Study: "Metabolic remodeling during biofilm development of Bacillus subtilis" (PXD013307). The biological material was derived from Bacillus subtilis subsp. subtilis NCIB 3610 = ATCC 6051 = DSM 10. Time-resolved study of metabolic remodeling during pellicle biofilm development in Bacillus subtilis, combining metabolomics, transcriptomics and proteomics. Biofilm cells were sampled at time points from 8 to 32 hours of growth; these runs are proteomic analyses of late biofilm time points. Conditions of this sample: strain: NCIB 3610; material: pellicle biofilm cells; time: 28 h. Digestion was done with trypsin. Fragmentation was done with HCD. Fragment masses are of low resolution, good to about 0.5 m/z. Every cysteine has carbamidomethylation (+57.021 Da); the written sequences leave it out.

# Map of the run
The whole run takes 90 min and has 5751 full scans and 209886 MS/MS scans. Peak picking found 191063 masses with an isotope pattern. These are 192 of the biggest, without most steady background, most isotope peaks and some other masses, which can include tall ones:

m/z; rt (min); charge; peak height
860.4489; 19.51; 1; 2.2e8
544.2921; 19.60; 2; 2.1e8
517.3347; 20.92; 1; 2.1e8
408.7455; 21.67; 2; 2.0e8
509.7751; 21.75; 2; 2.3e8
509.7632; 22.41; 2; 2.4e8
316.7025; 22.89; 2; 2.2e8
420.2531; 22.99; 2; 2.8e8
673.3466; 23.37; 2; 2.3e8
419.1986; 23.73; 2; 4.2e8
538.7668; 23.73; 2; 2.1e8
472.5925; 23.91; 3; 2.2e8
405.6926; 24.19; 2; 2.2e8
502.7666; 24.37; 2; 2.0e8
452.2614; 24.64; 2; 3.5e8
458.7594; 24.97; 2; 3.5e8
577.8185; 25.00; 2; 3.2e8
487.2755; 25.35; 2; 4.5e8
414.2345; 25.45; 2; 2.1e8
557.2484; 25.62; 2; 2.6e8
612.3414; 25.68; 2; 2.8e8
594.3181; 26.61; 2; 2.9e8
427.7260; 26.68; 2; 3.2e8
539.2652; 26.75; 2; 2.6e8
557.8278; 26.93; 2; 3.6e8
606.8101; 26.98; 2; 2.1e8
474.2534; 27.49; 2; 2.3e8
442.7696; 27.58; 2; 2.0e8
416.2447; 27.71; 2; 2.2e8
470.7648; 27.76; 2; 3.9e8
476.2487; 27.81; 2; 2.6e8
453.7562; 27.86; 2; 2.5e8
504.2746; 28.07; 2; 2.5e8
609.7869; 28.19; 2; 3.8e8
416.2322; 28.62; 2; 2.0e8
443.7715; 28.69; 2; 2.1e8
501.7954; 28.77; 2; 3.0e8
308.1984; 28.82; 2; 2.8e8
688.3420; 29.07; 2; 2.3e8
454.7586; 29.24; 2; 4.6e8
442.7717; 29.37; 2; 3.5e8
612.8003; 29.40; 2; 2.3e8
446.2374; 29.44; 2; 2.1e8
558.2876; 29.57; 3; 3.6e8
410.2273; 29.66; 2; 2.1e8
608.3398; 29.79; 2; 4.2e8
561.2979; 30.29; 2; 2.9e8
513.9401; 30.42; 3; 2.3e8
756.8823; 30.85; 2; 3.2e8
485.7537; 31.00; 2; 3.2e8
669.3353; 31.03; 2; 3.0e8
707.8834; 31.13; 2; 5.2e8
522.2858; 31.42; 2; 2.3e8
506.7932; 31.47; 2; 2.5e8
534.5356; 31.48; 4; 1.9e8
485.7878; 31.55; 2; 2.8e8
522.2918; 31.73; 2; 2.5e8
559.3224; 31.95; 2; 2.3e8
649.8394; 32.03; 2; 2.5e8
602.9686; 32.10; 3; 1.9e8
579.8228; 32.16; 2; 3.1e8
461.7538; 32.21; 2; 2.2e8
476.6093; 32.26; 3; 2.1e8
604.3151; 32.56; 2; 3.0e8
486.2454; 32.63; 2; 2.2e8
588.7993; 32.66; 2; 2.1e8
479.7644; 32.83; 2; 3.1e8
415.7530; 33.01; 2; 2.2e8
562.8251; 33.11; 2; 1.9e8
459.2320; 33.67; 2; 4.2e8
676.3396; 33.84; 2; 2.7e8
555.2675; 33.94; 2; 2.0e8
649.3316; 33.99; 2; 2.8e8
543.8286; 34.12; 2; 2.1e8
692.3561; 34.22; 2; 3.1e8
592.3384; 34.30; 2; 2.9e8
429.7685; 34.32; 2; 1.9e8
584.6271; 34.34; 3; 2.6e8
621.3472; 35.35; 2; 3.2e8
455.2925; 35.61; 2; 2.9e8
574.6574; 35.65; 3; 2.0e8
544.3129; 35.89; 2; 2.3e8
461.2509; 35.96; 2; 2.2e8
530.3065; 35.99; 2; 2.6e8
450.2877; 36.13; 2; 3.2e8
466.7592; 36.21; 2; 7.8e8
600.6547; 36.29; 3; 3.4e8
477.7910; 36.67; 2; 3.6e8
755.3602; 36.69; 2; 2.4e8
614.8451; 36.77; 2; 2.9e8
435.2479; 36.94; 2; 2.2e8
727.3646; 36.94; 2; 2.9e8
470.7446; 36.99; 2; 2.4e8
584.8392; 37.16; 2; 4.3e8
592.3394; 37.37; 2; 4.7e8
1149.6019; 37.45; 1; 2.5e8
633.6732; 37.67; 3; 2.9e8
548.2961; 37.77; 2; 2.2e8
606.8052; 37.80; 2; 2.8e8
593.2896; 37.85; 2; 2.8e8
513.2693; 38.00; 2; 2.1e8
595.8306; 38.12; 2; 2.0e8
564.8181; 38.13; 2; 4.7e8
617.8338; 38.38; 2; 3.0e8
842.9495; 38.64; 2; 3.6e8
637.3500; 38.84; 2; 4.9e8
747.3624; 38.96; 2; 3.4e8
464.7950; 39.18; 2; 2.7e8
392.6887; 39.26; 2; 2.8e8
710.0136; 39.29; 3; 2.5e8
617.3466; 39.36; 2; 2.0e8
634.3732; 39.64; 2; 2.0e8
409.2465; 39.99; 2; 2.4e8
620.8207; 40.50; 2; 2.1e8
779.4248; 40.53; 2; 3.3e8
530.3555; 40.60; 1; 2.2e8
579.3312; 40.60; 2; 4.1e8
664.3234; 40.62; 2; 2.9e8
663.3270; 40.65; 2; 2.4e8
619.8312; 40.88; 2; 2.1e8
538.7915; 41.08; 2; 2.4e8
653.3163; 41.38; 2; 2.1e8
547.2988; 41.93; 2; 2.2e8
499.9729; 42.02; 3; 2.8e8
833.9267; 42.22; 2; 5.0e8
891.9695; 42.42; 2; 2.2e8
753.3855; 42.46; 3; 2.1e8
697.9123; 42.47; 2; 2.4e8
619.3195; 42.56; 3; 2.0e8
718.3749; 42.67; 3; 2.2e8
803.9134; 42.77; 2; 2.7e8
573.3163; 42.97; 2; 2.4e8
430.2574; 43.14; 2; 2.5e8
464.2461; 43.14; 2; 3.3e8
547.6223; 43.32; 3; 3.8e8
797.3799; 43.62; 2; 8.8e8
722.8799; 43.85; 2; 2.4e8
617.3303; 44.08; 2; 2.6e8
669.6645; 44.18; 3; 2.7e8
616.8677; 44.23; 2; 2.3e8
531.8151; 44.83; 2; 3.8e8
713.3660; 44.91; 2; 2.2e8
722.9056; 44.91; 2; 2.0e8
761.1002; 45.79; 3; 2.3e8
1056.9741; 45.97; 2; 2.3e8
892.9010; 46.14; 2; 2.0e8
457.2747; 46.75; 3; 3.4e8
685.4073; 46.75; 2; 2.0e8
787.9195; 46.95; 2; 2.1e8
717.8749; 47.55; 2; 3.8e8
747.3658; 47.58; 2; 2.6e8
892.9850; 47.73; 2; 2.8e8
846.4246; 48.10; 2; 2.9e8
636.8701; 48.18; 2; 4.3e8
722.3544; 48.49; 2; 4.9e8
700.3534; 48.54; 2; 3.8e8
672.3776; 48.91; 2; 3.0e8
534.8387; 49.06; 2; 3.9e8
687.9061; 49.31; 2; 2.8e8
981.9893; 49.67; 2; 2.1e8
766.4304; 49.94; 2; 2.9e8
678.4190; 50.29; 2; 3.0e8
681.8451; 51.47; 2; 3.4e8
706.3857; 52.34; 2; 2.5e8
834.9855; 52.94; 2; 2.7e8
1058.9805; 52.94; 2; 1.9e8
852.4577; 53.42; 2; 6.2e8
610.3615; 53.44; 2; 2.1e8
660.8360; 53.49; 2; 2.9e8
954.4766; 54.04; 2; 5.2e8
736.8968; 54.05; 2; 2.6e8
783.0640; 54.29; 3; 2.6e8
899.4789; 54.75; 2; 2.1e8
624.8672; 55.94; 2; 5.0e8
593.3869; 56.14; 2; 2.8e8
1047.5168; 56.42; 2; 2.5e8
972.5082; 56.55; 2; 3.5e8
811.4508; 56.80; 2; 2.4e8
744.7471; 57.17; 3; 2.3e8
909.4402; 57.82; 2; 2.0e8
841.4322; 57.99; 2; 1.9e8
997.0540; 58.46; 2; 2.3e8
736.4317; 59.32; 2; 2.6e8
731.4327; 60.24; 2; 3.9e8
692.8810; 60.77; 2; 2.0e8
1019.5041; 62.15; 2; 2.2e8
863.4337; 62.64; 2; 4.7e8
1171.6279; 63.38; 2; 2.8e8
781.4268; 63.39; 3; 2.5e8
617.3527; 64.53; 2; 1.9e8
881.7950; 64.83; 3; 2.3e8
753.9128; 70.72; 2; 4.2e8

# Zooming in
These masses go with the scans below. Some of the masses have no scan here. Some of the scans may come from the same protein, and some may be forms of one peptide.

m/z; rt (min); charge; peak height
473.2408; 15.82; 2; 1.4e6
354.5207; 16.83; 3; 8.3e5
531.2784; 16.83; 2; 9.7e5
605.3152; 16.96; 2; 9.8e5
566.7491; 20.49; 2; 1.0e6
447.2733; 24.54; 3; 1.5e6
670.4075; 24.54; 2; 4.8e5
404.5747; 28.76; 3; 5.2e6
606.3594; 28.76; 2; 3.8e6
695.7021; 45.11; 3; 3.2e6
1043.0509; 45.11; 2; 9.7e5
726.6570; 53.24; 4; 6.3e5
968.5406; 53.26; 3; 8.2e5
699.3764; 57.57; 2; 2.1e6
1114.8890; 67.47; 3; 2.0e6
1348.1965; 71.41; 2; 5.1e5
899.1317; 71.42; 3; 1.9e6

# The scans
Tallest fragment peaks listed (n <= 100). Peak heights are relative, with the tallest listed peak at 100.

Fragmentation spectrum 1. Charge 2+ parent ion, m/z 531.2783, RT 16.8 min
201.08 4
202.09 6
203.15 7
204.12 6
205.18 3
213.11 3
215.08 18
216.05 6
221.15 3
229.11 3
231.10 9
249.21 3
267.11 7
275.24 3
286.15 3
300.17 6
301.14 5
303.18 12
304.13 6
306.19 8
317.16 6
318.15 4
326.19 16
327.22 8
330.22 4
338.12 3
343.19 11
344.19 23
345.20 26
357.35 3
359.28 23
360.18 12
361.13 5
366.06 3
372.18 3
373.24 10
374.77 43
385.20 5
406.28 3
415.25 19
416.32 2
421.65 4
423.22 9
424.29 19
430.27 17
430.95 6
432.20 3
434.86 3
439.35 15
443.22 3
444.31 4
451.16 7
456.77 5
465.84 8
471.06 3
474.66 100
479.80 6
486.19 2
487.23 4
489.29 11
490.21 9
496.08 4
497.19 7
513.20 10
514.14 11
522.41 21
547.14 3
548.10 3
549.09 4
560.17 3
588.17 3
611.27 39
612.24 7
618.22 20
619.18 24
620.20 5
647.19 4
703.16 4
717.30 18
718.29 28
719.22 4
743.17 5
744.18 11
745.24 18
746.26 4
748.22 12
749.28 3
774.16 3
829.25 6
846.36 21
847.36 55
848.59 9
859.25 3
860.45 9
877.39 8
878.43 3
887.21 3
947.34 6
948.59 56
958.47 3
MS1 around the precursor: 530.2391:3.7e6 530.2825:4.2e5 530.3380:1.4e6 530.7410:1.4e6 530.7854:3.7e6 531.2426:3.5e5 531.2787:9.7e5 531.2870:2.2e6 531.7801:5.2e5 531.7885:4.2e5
Best candidate: LAEHHDALR - highly likely; or IAEHHDALR - less likely
The sequence fits with Ile and with Leu.
Matched peaks (first sequence): y3+ (359.28); y5+ (611.27); y6+ (748.22); y6++ (374.77); y7+ (877.39); y7++ (439.35); y8+ (948.59); b4+ (451.16); b5+ (588.17); y7-NH3+ (860.45); a3+ (286.15); y8++ or y4+ (474.66); precursor-H2O++ (522.41); y5+ M+1 (612.24); y6+ M+1 (749.28); y7+ M+1 (878.43)

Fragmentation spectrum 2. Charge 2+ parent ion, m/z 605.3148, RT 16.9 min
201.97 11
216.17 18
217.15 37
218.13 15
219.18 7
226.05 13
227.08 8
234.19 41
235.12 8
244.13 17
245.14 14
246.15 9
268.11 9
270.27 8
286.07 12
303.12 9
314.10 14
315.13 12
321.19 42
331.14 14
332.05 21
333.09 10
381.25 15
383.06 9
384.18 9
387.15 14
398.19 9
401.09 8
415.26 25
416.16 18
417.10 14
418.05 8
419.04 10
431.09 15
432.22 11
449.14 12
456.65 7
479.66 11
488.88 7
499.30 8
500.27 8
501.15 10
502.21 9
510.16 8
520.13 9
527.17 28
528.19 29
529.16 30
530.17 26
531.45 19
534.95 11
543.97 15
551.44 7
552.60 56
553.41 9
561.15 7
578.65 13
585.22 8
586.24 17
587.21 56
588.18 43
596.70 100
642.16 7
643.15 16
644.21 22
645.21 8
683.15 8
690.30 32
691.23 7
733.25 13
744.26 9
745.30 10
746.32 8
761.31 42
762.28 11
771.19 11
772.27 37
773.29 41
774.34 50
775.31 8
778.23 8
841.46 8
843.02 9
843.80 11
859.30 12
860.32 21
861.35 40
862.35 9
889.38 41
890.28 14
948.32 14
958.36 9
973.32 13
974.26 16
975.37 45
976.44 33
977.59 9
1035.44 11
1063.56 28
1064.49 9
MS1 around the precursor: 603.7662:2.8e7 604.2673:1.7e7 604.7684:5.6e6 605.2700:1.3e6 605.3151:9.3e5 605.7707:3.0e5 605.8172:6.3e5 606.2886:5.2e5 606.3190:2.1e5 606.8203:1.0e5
Best candidate: RIQEYAQSSK - almost certain
Matched peaks: y2+ (234.19); y3+ (321.19); y4+ (449.14); y5+ (520.13); y6+ (683.15); b2+ (270.27); b3+ (398.19); b4+ (527.17); b5+ (690.30); b6+ (761.31); b7+ (889.38); b8++ (488.88); b9+ (1063.56); y3-H2O+ (303.12); b4-NH3+ (510.16); a4+ (499.30); b3-NH3+ or b6++ (381.25); y9-H2O+ or a9+ (1035.44); precursor-H2O++ (596.70); b5+ M+1 (691.23); b6+ M+1 (762.28); b7+ M+1 (890.28); b9+ M+1 (1064.49)

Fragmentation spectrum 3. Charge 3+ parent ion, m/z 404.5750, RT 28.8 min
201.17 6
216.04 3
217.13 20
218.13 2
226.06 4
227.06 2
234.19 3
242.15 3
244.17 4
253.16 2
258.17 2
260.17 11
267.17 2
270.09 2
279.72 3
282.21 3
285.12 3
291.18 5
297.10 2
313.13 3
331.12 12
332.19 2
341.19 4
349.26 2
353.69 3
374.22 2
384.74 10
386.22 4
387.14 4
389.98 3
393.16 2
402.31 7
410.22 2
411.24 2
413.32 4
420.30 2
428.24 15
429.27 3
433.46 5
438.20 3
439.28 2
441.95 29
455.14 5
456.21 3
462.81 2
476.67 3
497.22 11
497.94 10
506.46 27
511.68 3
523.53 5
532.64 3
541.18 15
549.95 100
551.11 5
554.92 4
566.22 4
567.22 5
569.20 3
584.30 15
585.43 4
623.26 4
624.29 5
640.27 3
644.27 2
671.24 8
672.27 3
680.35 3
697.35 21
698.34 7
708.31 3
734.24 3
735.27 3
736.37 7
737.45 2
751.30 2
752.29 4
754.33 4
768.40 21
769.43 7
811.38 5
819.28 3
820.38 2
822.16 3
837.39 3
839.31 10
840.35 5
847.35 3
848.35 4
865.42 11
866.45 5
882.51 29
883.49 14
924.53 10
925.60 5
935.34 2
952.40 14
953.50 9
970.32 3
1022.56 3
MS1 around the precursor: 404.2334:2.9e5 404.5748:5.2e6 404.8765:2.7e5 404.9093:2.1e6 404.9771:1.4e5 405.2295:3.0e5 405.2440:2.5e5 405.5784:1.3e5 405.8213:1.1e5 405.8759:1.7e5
Best candidate: LSENALRPALK - almost certain
Matched peaks: y2+ (260.17); y3+ (331.12); y4+ (428.24); y5+ (584.30); y6+ (697.35); y7+ (768.40); y7++ (384.74); y8+ (882.51); y8++ (441.95); y9++ (506.46); y10++ (549.95); b9+ (952.40); y8-NH3+ (865.42); y9-H2O++ or b5-H2O+ (497.22); y10-NH3++ or y10-H2O++ (541.18); y4+ M+1 (429.27); y5+ M+1 (585.43); y6+ M+1 (698.34); y7+ M+1 (769.43); y8-NH3+ M+1 (866.45); y8+ M+1 (883.49); b9+ M+1 (953.50)

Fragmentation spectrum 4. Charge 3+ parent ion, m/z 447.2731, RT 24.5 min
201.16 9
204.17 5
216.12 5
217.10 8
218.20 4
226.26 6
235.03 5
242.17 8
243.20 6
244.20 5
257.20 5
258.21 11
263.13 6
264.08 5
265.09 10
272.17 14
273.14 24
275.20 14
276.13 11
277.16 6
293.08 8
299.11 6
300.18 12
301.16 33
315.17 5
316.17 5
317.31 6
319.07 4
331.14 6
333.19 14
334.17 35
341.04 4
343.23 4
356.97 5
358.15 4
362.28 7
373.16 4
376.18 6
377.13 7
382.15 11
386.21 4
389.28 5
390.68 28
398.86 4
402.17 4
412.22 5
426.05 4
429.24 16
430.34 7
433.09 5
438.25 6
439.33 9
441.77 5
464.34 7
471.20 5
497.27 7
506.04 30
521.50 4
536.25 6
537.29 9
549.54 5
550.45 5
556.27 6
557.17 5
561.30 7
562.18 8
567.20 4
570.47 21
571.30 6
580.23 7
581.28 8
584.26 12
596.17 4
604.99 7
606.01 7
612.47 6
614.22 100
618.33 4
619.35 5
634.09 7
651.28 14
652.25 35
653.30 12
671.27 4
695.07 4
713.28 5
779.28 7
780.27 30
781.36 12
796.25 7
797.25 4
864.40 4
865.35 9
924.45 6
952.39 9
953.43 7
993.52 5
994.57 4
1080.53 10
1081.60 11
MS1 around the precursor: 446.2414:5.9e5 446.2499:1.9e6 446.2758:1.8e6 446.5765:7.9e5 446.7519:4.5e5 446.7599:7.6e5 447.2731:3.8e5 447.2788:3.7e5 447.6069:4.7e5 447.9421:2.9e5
Against scan 3, this peptide measures about 128.09 Da heavier. Shared peaks include scan 3's b9+. Moved by the same mass, divided by the ion's charge: scan 3's y8++ to 506.04 (y9++ here), y9++ to 570.47 (y10++ here), y10++ to 614.22 (y11++ here).
Best candidate: LSENALRPALKK - almost certain
Matched peaks: y2+ (275.20); y9++ (506.04); y10++ (570.47); y11++ (614.22); b2+ (201.16); b9+ (952.39); y2-NH3+ or b5++ (258.21); b9+ M+1 (953.43)

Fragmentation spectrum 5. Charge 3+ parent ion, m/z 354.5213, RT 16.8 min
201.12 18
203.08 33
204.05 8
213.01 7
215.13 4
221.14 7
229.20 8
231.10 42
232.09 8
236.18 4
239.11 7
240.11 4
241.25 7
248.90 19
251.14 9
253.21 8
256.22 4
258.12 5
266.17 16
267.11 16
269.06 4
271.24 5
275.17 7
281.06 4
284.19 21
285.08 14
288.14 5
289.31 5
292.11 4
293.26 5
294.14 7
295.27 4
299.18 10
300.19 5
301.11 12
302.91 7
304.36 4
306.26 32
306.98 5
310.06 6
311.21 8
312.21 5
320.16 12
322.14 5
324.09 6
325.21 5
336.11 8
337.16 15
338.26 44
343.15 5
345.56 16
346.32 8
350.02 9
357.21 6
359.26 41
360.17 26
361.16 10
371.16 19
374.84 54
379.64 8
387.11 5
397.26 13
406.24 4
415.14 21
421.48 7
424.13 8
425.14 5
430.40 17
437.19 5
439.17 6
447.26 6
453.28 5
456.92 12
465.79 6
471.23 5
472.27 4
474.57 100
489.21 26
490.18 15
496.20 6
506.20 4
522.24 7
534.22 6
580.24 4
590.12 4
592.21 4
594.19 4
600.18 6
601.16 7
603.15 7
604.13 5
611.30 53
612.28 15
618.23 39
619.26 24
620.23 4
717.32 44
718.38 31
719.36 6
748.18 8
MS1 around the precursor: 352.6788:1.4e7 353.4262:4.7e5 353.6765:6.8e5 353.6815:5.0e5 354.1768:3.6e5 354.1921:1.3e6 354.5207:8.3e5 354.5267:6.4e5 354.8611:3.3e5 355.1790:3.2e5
Same neutral mass as scan 1, at another charge and at about the same time. Recurring here: scan 1's y3+, y5+ and y6++.
Best candidate: LAEHHDALR - highly likely; or IAEHHDALR - less likely
The sequence fits with Ile and with Leu.
Matched peaks (first sequence): y2+ (288.14); y3+ (359.26); y5+ (611.30); y5++ (306.26); y6++ (374.84); y8++ or y4+ (474.57); y5+ M+1 (612.28)

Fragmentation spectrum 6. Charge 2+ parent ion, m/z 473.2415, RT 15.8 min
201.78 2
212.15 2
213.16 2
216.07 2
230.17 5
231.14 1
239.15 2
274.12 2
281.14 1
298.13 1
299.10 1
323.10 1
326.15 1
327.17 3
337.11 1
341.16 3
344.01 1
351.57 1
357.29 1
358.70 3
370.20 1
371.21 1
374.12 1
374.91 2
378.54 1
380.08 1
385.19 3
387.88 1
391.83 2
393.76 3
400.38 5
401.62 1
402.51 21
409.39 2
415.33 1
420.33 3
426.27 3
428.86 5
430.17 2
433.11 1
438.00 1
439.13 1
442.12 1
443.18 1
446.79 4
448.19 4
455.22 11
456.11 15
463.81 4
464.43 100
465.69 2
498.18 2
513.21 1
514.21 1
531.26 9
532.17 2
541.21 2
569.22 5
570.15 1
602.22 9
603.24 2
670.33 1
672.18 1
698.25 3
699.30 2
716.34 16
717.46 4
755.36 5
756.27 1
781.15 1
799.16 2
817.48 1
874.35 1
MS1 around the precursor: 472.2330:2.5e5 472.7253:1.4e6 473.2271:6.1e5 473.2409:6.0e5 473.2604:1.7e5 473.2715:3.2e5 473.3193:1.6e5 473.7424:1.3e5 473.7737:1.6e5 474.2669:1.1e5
Best candidate: AGTNAEQVR - almost certain
Matched peaks: y2+ (274.12); y3+ (402.51); y4+ (531.26); y5+ (602.22); y6+ (716.34); y6++ (358.70); y7++ (409.39); b3+ (230.17); y3-NH3+ (385.19); y6-H2O+ (698.25); b4-NH3+ (327.17); precursor-H2O++ (464.43); y4+ M+1 (532.17); y5+ M+1 (603.24); y6-H2O+ M+1 (699.30); y6+ M+1 (717.46)

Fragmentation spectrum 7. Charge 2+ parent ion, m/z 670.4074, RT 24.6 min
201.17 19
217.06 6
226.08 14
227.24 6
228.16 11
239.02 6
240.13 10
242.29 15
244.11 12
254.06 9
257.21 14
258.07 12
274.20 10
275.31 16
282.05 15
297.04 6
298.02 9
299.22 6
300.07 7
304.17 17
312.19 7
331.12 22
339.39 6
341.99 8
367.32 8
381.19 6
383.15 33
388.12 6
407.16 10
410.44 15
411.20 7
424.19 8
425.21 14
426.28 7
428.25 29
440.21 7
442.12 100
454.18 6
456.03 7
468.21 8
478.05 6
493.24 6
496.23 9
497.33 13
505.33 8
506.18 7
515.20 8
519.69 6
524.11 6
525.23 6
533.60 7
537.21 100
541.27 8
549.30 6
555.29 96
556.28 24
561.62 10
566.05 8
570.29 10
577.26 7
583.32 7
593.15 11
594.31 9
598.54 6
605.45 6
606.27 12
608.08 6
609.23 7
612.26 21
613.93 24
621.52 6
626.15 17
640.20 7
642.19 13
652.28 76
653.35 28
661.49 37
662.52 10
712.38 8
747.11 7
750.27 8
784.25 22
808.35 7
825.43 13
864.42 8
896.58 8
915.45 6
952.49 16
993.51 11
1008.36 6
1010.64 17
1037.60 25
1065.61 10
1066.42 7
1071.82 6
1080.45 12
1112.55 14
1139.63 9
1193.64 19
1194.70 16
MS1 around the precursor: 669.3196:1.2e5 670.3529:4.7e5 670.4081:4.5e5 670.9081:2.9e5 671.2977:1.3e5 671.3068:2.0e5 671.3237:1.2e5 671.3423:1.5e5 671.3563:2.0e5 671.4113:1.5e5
Same neutral mass as scan 4, in a different charge state and at about the same time. The peaks in common include scan 4's b2+, b9+, y2+, y10++ and y11++.
Best candidate: LSENALRPALKK - almost certain
Matched peaks: y2+ (275.31); y3+ (388.12); y6+ (712.38); y7+ (825.43); y8+ (896.58); y9+ (1010.64); y10+ (1139.63); y10++ (570.29); y11++ (613.93); b2+ (201.17); b5+ (515.20); b7+ (784.25); b9+ (952.49); b10+ (1065.61); b11+ (1193.64); y2-H2O+ (257.21); b3-H2O+ (312.19); b5-H2O+ (497.33); b8-NH3+ (864.42); precursor-H2O++ (661.49); b10+ M+1 (1066.42); b11+ M+1 (1194.70)

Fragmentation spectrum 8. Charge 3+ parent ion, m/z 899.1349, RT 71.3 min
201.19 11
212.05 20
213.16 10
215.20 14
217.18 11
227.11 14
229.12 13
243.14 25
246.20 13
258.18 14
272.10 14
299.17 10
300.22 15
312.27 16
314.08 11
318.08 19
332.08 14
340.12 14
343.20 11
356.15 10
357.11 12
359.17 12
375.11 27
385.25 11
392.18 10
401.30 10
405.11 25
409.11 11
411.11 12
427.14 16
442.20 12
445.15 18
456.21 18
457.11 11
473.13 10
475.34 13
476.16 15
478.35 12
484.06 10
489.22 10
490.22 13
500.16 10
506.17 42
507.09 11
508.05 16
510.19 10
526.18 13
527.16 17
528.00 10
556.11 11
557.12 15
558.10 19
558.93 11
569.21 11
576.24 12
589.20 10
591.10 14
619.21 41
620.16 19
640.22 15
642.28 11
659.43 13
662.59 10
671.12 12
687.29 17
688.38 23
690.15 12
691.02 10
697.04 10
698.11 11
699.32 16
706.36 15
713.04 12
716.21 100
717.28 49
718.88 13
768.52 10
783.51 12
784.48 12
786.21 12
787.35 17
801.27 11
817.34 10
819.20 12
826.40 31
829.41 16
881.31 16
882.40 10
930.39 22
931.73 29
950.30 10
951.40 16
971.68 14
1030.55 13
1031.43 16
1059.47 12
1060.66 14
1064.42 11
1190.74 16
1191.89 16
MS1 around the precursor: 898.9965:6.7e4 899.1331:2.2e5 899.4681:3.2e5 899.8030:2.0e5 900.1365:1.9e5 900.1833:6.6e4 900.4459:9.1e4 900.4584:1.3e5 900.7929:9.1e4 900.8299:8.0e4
Best candidate: SLPNYMIPAYIIEMETLPLTSNGK - almost certain
Matched peaks: y3+ (318.08); y4+ (405.11); y5+ (506.17); y6+ (619.21); y7+ (716.21); y8+ (829.41); y9+ (930.39); y10+ (1059.47); y7-NH3+ (699.32); b7-H2O+ (801.27); y5+ M+1 (507.09); y6+ M+1 (620.16); y7+ M+1 (717.28)

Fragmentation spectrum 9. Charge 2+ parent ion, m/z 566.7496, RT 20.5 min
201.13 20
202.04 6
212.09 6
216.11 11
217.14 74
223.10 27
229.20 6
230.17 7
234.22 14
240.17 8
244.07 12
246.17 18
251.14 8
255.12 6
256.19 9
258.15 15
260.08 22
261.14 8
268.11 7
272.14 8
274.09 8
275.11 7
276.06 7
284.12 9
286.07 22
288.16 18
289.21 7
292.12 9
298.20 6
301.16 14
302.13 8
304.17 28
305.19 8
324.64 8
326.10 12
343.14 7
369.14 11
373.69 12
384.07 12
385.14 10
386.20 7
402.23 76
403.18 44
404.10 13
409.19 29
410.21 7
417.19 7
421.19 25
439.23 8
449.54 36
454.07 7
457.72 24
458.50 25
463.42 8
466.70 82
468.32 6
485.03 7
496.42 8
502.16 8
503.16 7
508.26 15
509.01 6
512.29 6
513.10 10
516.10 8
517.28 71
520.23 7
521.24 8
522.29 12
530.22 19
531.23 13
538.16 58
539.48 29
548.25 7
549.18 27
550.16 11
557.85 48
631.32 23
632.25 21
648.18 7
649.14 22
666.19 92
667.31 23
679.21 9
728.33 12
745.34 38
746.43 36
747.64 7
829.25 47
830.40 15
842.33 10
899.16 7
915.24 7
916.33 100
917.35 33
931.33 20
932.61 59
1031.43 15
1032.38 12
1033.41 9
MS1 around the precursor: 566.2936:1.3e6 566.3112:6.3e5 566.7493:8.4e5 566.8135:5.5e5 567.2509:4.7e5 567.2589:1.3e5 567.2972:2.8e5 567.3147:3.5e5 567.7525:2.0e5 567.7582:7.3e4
Best candidate: TDSYQEYAR - almost certain
Matched peaks: y2+ (246.17); y3+ (409.19); y4+ (538.16); y5+ (666.19); y6+ (829.25); y7+ (916.33); y8+ (1031.43); y8++ (516.10); b2+ (217.14); b3+ (304.17); y4-H2O+ (520.23); y4-NH3+ (521.24); y5-H2O+ (648.18); b3-H2O+ (286.07); precursor-H2O++ (557.85); y3+ M+1 (410.21); y5+ M+1 (667.31); y6+ M+1 (830.40); y7+ M+1 (917.35); y8+ M+1 (1032.38)

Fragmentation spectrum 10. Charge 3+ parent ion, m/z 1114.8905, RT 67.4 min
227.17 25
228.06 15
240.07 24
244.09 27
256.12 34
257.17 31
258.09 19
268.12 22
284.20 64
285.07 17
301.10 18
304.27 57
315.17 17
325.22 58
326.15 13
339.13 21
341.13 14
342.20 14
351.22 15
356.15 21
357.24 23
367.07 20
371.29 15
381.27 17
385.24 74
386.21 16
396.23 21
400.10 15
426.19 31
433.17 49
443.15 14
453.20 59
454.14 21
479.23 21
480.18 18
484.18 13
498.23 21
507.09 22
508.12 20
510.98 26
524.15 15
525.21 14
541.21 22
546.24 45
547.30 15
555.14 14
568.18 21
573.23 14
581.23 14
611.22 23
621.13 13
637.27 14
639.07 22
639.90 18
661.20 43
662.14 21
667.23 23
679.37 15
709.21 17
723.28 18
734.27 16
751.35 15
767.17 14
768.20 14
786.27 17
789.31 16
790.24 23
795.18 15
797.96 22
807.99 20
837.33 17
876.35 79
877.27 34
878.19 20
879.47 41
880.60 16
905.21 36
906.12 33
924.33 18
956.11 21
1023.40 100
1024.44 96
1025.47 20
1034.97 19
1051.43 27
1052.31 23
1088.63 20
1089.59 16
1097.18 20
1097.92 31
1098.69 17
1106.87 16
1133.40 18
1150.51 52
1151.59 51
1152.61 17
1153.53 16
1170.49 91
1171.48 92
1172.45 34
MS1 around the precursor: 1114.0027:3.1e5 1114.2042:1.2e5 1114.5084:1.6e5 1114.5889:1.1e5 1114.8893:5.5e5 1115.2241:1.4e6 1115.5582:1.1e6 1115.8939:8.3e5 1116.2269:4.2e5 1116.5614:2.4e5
Best candidate: IIEQGPIQGDVPWTPVQQWFFSQDIEER - almost certain
Matched peaks: y2+ (304.27); y3+ (433.17); y4+ (546.24); y5+ (661.20); y6+ (789.31); y7+ (876.35); y8+ (1023.40); y9+ (1170.49); y14++ (905.21); y17++ (1097.18); b2+ (227.17); b3+ (356.15); b4+ (484.18); b5+ (541.21); b7+ (751.35); b8+ (879.47); b10+ (1051.43); b11+ (1150.51); y4+ M+1 (547.30); y5+ M+1 (662.14); y7+ M+1 (877.27); b8+ M+1 (880.60); b10+ M+1 (1052.31)

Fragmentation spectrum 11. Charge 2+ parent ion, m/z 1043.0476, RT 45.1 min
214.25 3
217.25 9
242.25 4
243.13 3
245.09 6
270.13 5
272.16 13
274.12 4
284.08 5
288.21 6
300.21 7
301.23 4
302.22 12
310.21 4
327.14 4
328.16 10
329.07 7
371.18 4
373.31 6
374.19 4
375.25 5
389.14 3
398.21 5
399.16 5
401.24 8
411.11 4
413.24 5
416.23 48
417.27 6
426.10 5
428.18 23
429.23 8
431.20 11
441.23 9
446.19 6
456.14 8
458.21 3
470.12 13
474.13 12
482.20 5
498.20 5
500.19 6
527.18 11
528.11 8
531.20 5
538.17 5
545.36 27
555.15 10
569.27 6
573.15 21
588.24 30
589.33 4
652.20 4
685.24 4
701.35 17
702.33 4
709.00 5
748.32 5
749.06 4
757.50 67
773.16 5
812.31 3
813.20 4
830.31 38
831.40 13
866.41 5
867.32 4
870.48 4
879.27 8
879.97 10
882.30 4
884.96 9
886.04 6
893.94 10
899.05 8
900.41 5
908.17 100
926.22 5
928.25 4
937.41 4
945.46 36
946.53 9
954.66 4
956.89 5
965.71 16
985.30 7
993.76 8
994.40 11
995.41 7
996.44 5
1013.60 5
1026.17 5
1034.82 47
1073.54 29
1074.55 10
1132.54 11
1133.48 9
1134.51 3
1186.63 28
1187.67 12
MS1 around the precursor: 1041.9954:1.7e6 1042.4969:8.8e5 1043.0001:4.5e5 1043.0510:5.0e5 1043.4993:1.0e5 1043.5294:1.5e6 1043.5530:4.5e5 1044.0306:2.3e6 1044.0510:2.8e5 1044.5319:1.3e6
Best candidate: WIQINQGIHESQLYSLR - highly likely
Matched peaks: y2+ (288.21); y3+ (375.25); y4+ (538.17); y7+ (866.41); y9+ (1132.54); b2+ (300.21); b3+ (428.18); b3-NH3+ (411.11); b9-NH3+ (1073.54); a2+ (272.16); b3+ M+1 (429.23); b9-NH3+ M+1 (1074.55); y9+ M+1 (1133.48)

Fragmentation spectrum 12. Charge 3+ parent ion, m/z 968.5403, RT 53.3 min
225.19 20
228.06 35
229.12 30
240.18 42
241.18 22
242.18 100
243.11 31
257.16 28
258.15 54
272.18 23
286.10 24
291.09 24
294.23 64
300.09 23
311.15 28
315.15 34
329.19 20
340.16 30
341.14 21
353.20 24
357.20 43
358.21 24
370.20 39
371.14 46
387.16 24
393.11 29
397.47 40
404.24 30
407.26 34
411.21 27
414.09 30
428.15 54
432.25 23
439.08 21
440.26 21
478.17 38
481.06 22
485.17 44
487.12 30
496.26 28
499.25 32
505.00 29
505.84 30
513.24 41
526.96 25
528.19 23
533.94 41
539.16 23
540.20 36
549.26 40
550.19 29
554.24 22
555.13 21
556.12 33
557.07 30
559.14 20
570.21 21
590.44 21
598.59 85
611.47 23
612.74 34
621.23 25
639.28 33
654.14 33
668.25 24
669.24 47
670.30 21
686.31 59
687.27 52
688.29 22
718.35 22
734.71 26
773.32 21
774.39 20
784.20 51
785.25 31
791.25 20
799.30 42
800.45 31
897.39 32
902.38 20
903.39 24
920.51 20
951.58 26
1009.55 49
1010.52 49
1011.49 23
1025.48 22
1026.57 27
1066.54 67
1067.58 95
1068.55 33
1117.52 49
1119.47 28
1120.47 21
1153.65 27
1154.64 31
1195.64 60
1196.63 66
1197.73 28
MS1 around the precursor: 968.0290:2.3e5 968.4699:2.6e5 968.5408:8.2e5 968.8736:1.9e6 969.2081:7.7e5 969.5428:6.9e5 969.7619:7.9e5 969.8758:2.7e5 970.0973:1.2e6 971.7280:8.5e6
Best candidate: IKQEVADLQQSINLQEGPLLHAALFK - almost certain
Matched peaks: y2+ (294.23); y3+ (407.26); y4+ (478.17); y5+ (549.26); y6+ (686.31); y7+ (799.30); y9+ (1009.55); y10+ (1066.54); y11+ (1195.64); b2+ (242.18); b3+ (370.20); b4+ (499.25); b6+ (669.24); b7+ (784.20); b8+ (897.39); b9+ (1025.48); b9++ (513.24); b13++ (734.71); b14++ (791.25); b3-NH3+ (353.20); y21++ or b10+ (1153.65); b6+ M+1 (670.30); b7+ M+1 (785.25)

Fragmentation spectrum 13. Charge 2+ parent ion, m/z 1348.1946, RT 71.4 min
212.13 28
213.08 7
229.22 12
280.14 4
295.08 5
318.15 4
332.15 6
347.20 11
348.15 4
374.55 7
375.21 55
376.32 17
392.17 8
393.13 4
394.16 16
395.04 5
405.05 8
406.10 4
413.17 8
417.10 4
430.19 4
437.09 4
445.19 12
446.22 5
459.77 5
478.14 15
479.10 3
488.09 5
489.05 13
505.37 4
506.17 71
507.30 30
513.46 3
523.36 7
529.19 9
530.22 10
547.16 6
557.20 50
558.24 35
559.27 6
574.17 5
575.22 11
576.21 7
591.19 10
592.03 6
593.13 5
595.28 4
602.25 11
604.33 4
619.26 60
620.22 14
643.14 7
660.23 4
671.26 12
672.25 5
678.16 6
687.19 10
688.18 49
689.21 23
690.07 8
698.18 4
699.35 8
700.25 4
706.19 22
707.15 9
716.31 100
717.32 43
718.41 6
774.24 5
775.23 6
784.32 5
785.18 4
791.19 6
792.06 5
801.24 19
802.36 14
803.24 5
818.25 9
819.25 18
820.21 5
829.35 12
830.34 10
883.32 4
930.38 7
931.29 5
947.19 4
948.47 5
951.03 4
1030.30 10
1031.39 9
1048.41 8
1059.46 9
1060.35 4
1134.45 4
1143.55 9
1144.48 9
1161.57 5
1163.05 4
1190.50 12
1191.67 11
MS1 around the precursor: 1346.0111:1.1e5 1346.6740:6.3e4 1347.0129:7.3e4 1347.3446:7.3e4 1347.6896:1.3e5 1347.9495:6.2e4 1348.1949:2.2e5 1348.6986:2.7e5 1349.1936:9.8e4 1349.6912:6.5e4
The same neutral mass as scan 8, in a different charge state and at about the same time. Recurring here: scan 8's y3+, y4+, y5+, y6+, y7+, y8+, y9+ and y10+.
Best candidate: SLPNYMIPAYIIEMETLPLTSNGK - almost certain
Matched peaks: y3+ (318.15); y4+ (405.05); y5+ (506.17); y6+ (619.26); y7+ (716.31); y8+ (829.35); y9+ (930.38); y10+ (1059.46); y11+ (1190.50); y12++ (660.23); b5+ (575.22); b6+ (706.19); b7+ (819.25); y5-NH3+ (489.05); y6-NH3+ (602.25); y7-NH3+ (699.35); b3-H2O+ (280.14); b4-H2O+ (394.16); b5-H2O+ (557.20); b6-H2O+ (688.18); b7-H2O+ (801.24); a5+ (547.16); a6+ (678.16); y5+ M+1 (507.30); y6+ M+1 (620.22); y7-NH3+ M+1 (700.25); b6+ M+1 (707.15); y7+ M+1 (717.32); b7+ M+1 (820.21); y9+ M+1 (931.29); y10+ M+1 (1060.35); y11+ M+1 (1191.67)

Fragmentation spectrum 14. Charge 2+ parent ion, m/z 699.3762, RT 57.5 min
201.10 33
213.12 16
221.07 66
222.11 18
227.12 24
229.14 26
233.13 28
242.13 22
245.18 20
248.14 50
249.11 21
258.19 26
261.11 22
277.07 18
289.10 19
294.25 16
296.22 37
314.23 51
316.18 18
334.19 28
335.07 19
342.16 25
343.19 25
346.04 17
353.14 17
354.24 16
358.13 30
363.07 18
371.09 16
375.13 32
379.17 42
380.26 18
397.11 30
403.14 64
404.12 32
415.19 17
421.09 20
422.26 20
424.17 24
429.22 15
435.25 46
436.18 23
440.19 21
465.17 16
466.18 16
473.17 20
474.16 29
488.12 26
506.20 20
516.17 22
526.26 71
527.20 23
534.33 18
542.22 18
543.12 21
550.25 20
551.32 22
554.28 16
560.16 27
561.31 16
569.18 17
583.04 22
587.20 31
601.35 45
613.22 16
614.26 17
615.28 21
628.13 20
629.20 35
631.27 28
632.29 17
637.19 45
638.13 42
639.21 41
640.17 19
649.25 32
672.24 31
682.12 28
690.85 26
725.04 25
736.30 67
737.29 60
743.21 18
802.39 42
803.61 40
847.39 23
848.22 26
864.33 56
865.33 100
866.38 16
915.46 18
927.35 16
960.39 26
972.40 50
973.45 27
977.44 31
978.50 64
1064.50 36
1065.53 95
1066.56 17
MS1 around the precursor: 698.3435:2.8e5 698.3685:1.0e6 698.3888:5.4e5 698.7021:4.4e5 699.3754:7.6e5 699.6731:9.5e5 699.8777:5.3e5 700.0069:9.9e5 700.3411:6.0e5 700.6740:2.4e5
Best candidate: YGLSLQVSDLFR - almost certain
Matched peaks: y3+ (435.25); y4+ (550.25); y5+ (637.19); y6+ (736.30); y7+ (864.33); y8+ (977.44); y9+ (1064.50); b2+ (221.07); b3+ (334.19); b4+ (421.09); b5+ (534.33); b3-H2O+ (316.18); b4-H2O+ (403.14); b5-H2O+ (516.17); a5+ (506.20)

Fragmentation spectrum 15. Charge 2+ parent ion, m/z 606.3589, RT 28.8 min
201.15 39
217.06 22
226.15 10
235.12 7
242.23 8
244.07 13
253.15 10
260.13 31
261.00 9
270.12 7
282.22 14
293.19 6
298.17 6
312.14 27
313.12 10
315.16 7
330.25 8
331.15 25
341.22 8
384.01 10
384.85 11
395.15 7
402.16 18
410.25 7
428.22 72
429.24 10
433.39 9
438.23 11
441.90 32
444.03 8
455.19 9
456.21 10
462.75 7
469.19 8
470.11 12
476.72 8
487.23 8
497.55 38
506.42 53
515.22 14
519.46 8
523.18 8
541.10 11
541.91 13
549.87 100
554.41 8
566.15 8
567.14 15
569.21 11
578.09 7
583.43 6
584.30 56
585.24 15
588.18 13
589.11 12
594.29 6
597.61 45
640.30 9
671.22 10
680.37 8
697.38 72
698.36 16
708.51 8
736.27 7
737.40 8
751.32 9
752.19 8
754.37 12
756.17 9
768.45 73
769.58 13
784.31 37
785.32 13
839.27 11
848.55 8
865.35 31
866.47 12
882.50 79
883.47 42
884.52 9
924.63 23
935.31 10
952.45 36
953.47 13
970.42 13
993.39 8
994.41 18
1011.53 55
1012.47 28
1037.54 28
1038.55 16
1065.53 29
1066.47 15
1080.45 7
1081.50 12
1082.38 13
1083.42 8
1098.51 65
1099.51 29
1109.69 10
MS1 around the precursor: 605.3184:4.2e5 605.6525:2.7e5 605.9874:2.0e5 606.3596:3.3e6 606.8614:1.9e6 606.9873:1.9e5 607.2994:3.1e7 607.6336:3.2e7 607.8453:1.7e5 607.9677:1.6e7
The same neutral mass as scan 3, at another charge and at about the same time. Recurring here: that scan's y5+, y6+, y7+, y7++, y8+, y8++, y9++ and y10++.
Best candidate: LSENALRPALK - almost certain
Matched peaks: y2+ (260.13); y3+ (331.15); y4+ (428.22); y5+ (584.30); y6+ (697.38); y7+ (768.45); y7++ (384.85); y8+ (882.50); y8++ (441.90); y9+ (1011.53); y9++ (506.42); y10+ (1098.51); y10++ (549.87); b2+ (201.15); b3+ (330.25); b4+ (444.03); b5+ (515.22); b7+ (784.31); b9+ (952.45); b9++ (476.72); b10+ (1065.53); y4-H2O+ (410.25); y6-NH3+ (680.37); y10-H2O+ (1080.45); y10-NH3+ (1081.50); b3-H2O+ (312.14); precursor-H2O++ (597.61); y4+ M+1 (429.24); y5+ M+1 (585.24); y6+ M+1 (698.36); y7+ M+1 (769.58); b7+ M+1 (785.32); y8+ M+1 (883.47); b9+ M+1 (953.47); y9+ M+1 (1012.47); b10+ M+1 (1066.47); y10+ M+1 (1099.51)

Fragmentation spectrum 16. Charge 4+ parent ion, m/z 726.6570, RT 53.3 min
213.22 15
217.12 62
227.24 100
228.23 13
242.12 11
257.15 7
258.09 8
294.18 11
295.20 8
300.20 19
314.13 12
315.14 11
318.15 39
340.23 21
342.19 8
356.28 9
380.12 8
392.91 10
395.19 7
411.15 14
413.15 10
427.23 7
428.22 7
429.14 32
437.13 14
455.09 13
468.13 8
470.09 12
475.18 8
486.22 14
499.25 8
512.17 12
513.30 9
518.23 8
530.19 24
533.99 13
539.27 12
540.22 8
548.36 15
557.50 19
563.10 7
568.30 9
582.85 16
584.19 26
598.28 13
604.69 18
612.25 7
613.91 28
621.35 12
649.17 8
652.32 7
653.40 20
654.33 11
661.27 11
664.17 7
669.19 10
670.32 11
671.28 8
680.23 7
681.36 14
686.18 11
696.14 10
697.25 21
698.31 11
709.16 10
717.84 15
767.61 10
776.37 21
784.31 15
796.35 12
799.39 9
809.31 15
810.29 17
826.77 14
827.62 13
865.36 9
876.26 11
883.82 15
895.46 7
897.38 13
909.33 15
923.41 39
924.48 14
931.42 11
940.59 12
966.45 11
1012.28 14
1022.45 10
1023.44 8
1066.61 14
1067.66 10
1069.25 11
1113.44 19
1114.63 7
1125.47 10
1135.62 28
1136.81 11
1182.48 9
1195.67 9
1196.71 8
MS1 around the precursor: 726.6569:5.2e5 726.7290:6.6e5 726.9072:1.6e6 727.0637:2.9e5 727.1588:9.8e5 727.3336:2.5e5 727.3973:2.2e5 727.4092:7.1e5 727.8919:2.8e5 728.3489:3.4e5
Same neutral mass as scan 12, at another charge and at about the same time. Shared peaks include scan 12's b2+, b4+, b7+, b8+, y2+, y7+, y10+ and y11+.
Best candidate: IKQEVADLQQSINLQEGPLLHAALFK - almost certain
Matched peaks: y2+ (294.18); y7+ (799.39); y10+ (1066.61); y10++ (533.99); y11+ (1195.67); y16++ (876.26); b2+ (242.12); b4+ (499.25); b5+ (598.28); b7+ (784.31); b7++ (392.91); b8+ (897.38); y8-NH3+ (895.46); b6-NH3+ (652.32); b10-H2O+ (1135.62); a3+ (342.19); y10+ M+1 (1067.66); b10-H2O+ M+1 (1136.81); y11+ M+1 (1196.71)

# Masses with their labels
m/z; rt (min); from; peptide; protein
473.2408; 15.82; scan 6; AGTNAEQVR; ppsC
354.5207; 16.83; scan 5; LAEHHDALR; ppsC
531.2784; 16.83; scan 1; LAEHHDALR; ppsC
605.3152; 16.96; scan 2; RIQEYAQSSK; ppsC
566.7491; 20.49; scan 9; TDSYQEYAR; ppsC
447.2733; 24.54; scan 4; LSENALRPALKK; ppsC
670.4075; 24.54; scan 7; LSENALRPALKK; ppsC
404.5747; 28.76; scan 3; LSENALRPALK; ppsC
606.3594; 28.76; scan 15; LSENALRPALK; ppsC
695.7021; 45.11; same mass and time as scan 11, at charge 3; WIQINQGIHESQLYSLR; ppsC
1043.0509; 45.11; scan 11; WIQINQGIHESQLYSLR; ppsC
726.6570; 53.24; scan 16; IKQEVADLQQSINLQEGPLLHAALFK; ppsC
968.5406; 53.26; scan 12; IKQEVADLQQSINLQEGPLLHAALFK; ppsC
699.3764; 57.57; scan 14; YGLSLQVSDLFR; ppsC
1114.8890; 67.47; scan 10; IIEQGPIQGDVPWTPVQQWFFSQDIEER; ppsC
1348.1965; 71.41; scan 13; SLPNYMIPAYIIEMETLPLTSNGK; ppsC
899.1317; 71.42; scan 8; SLPNYMIPAYIIEMETLPLTSNGK; ppsC

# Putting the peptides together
- Scans 1, 2, 3, 4, 5, 6, 7, 8, 9, 10, 11, 12, 13, 14, 15 and 16: 11 peptides of Plipastatin synthase subunit C (ppsC, P39847). These scans cover residues 1947-1955, 1961-1984, 2051-2062, 2079-2106, 2121-2141, 2151-2167, 2182-2207 and 2254-2272 of its 2555 residues.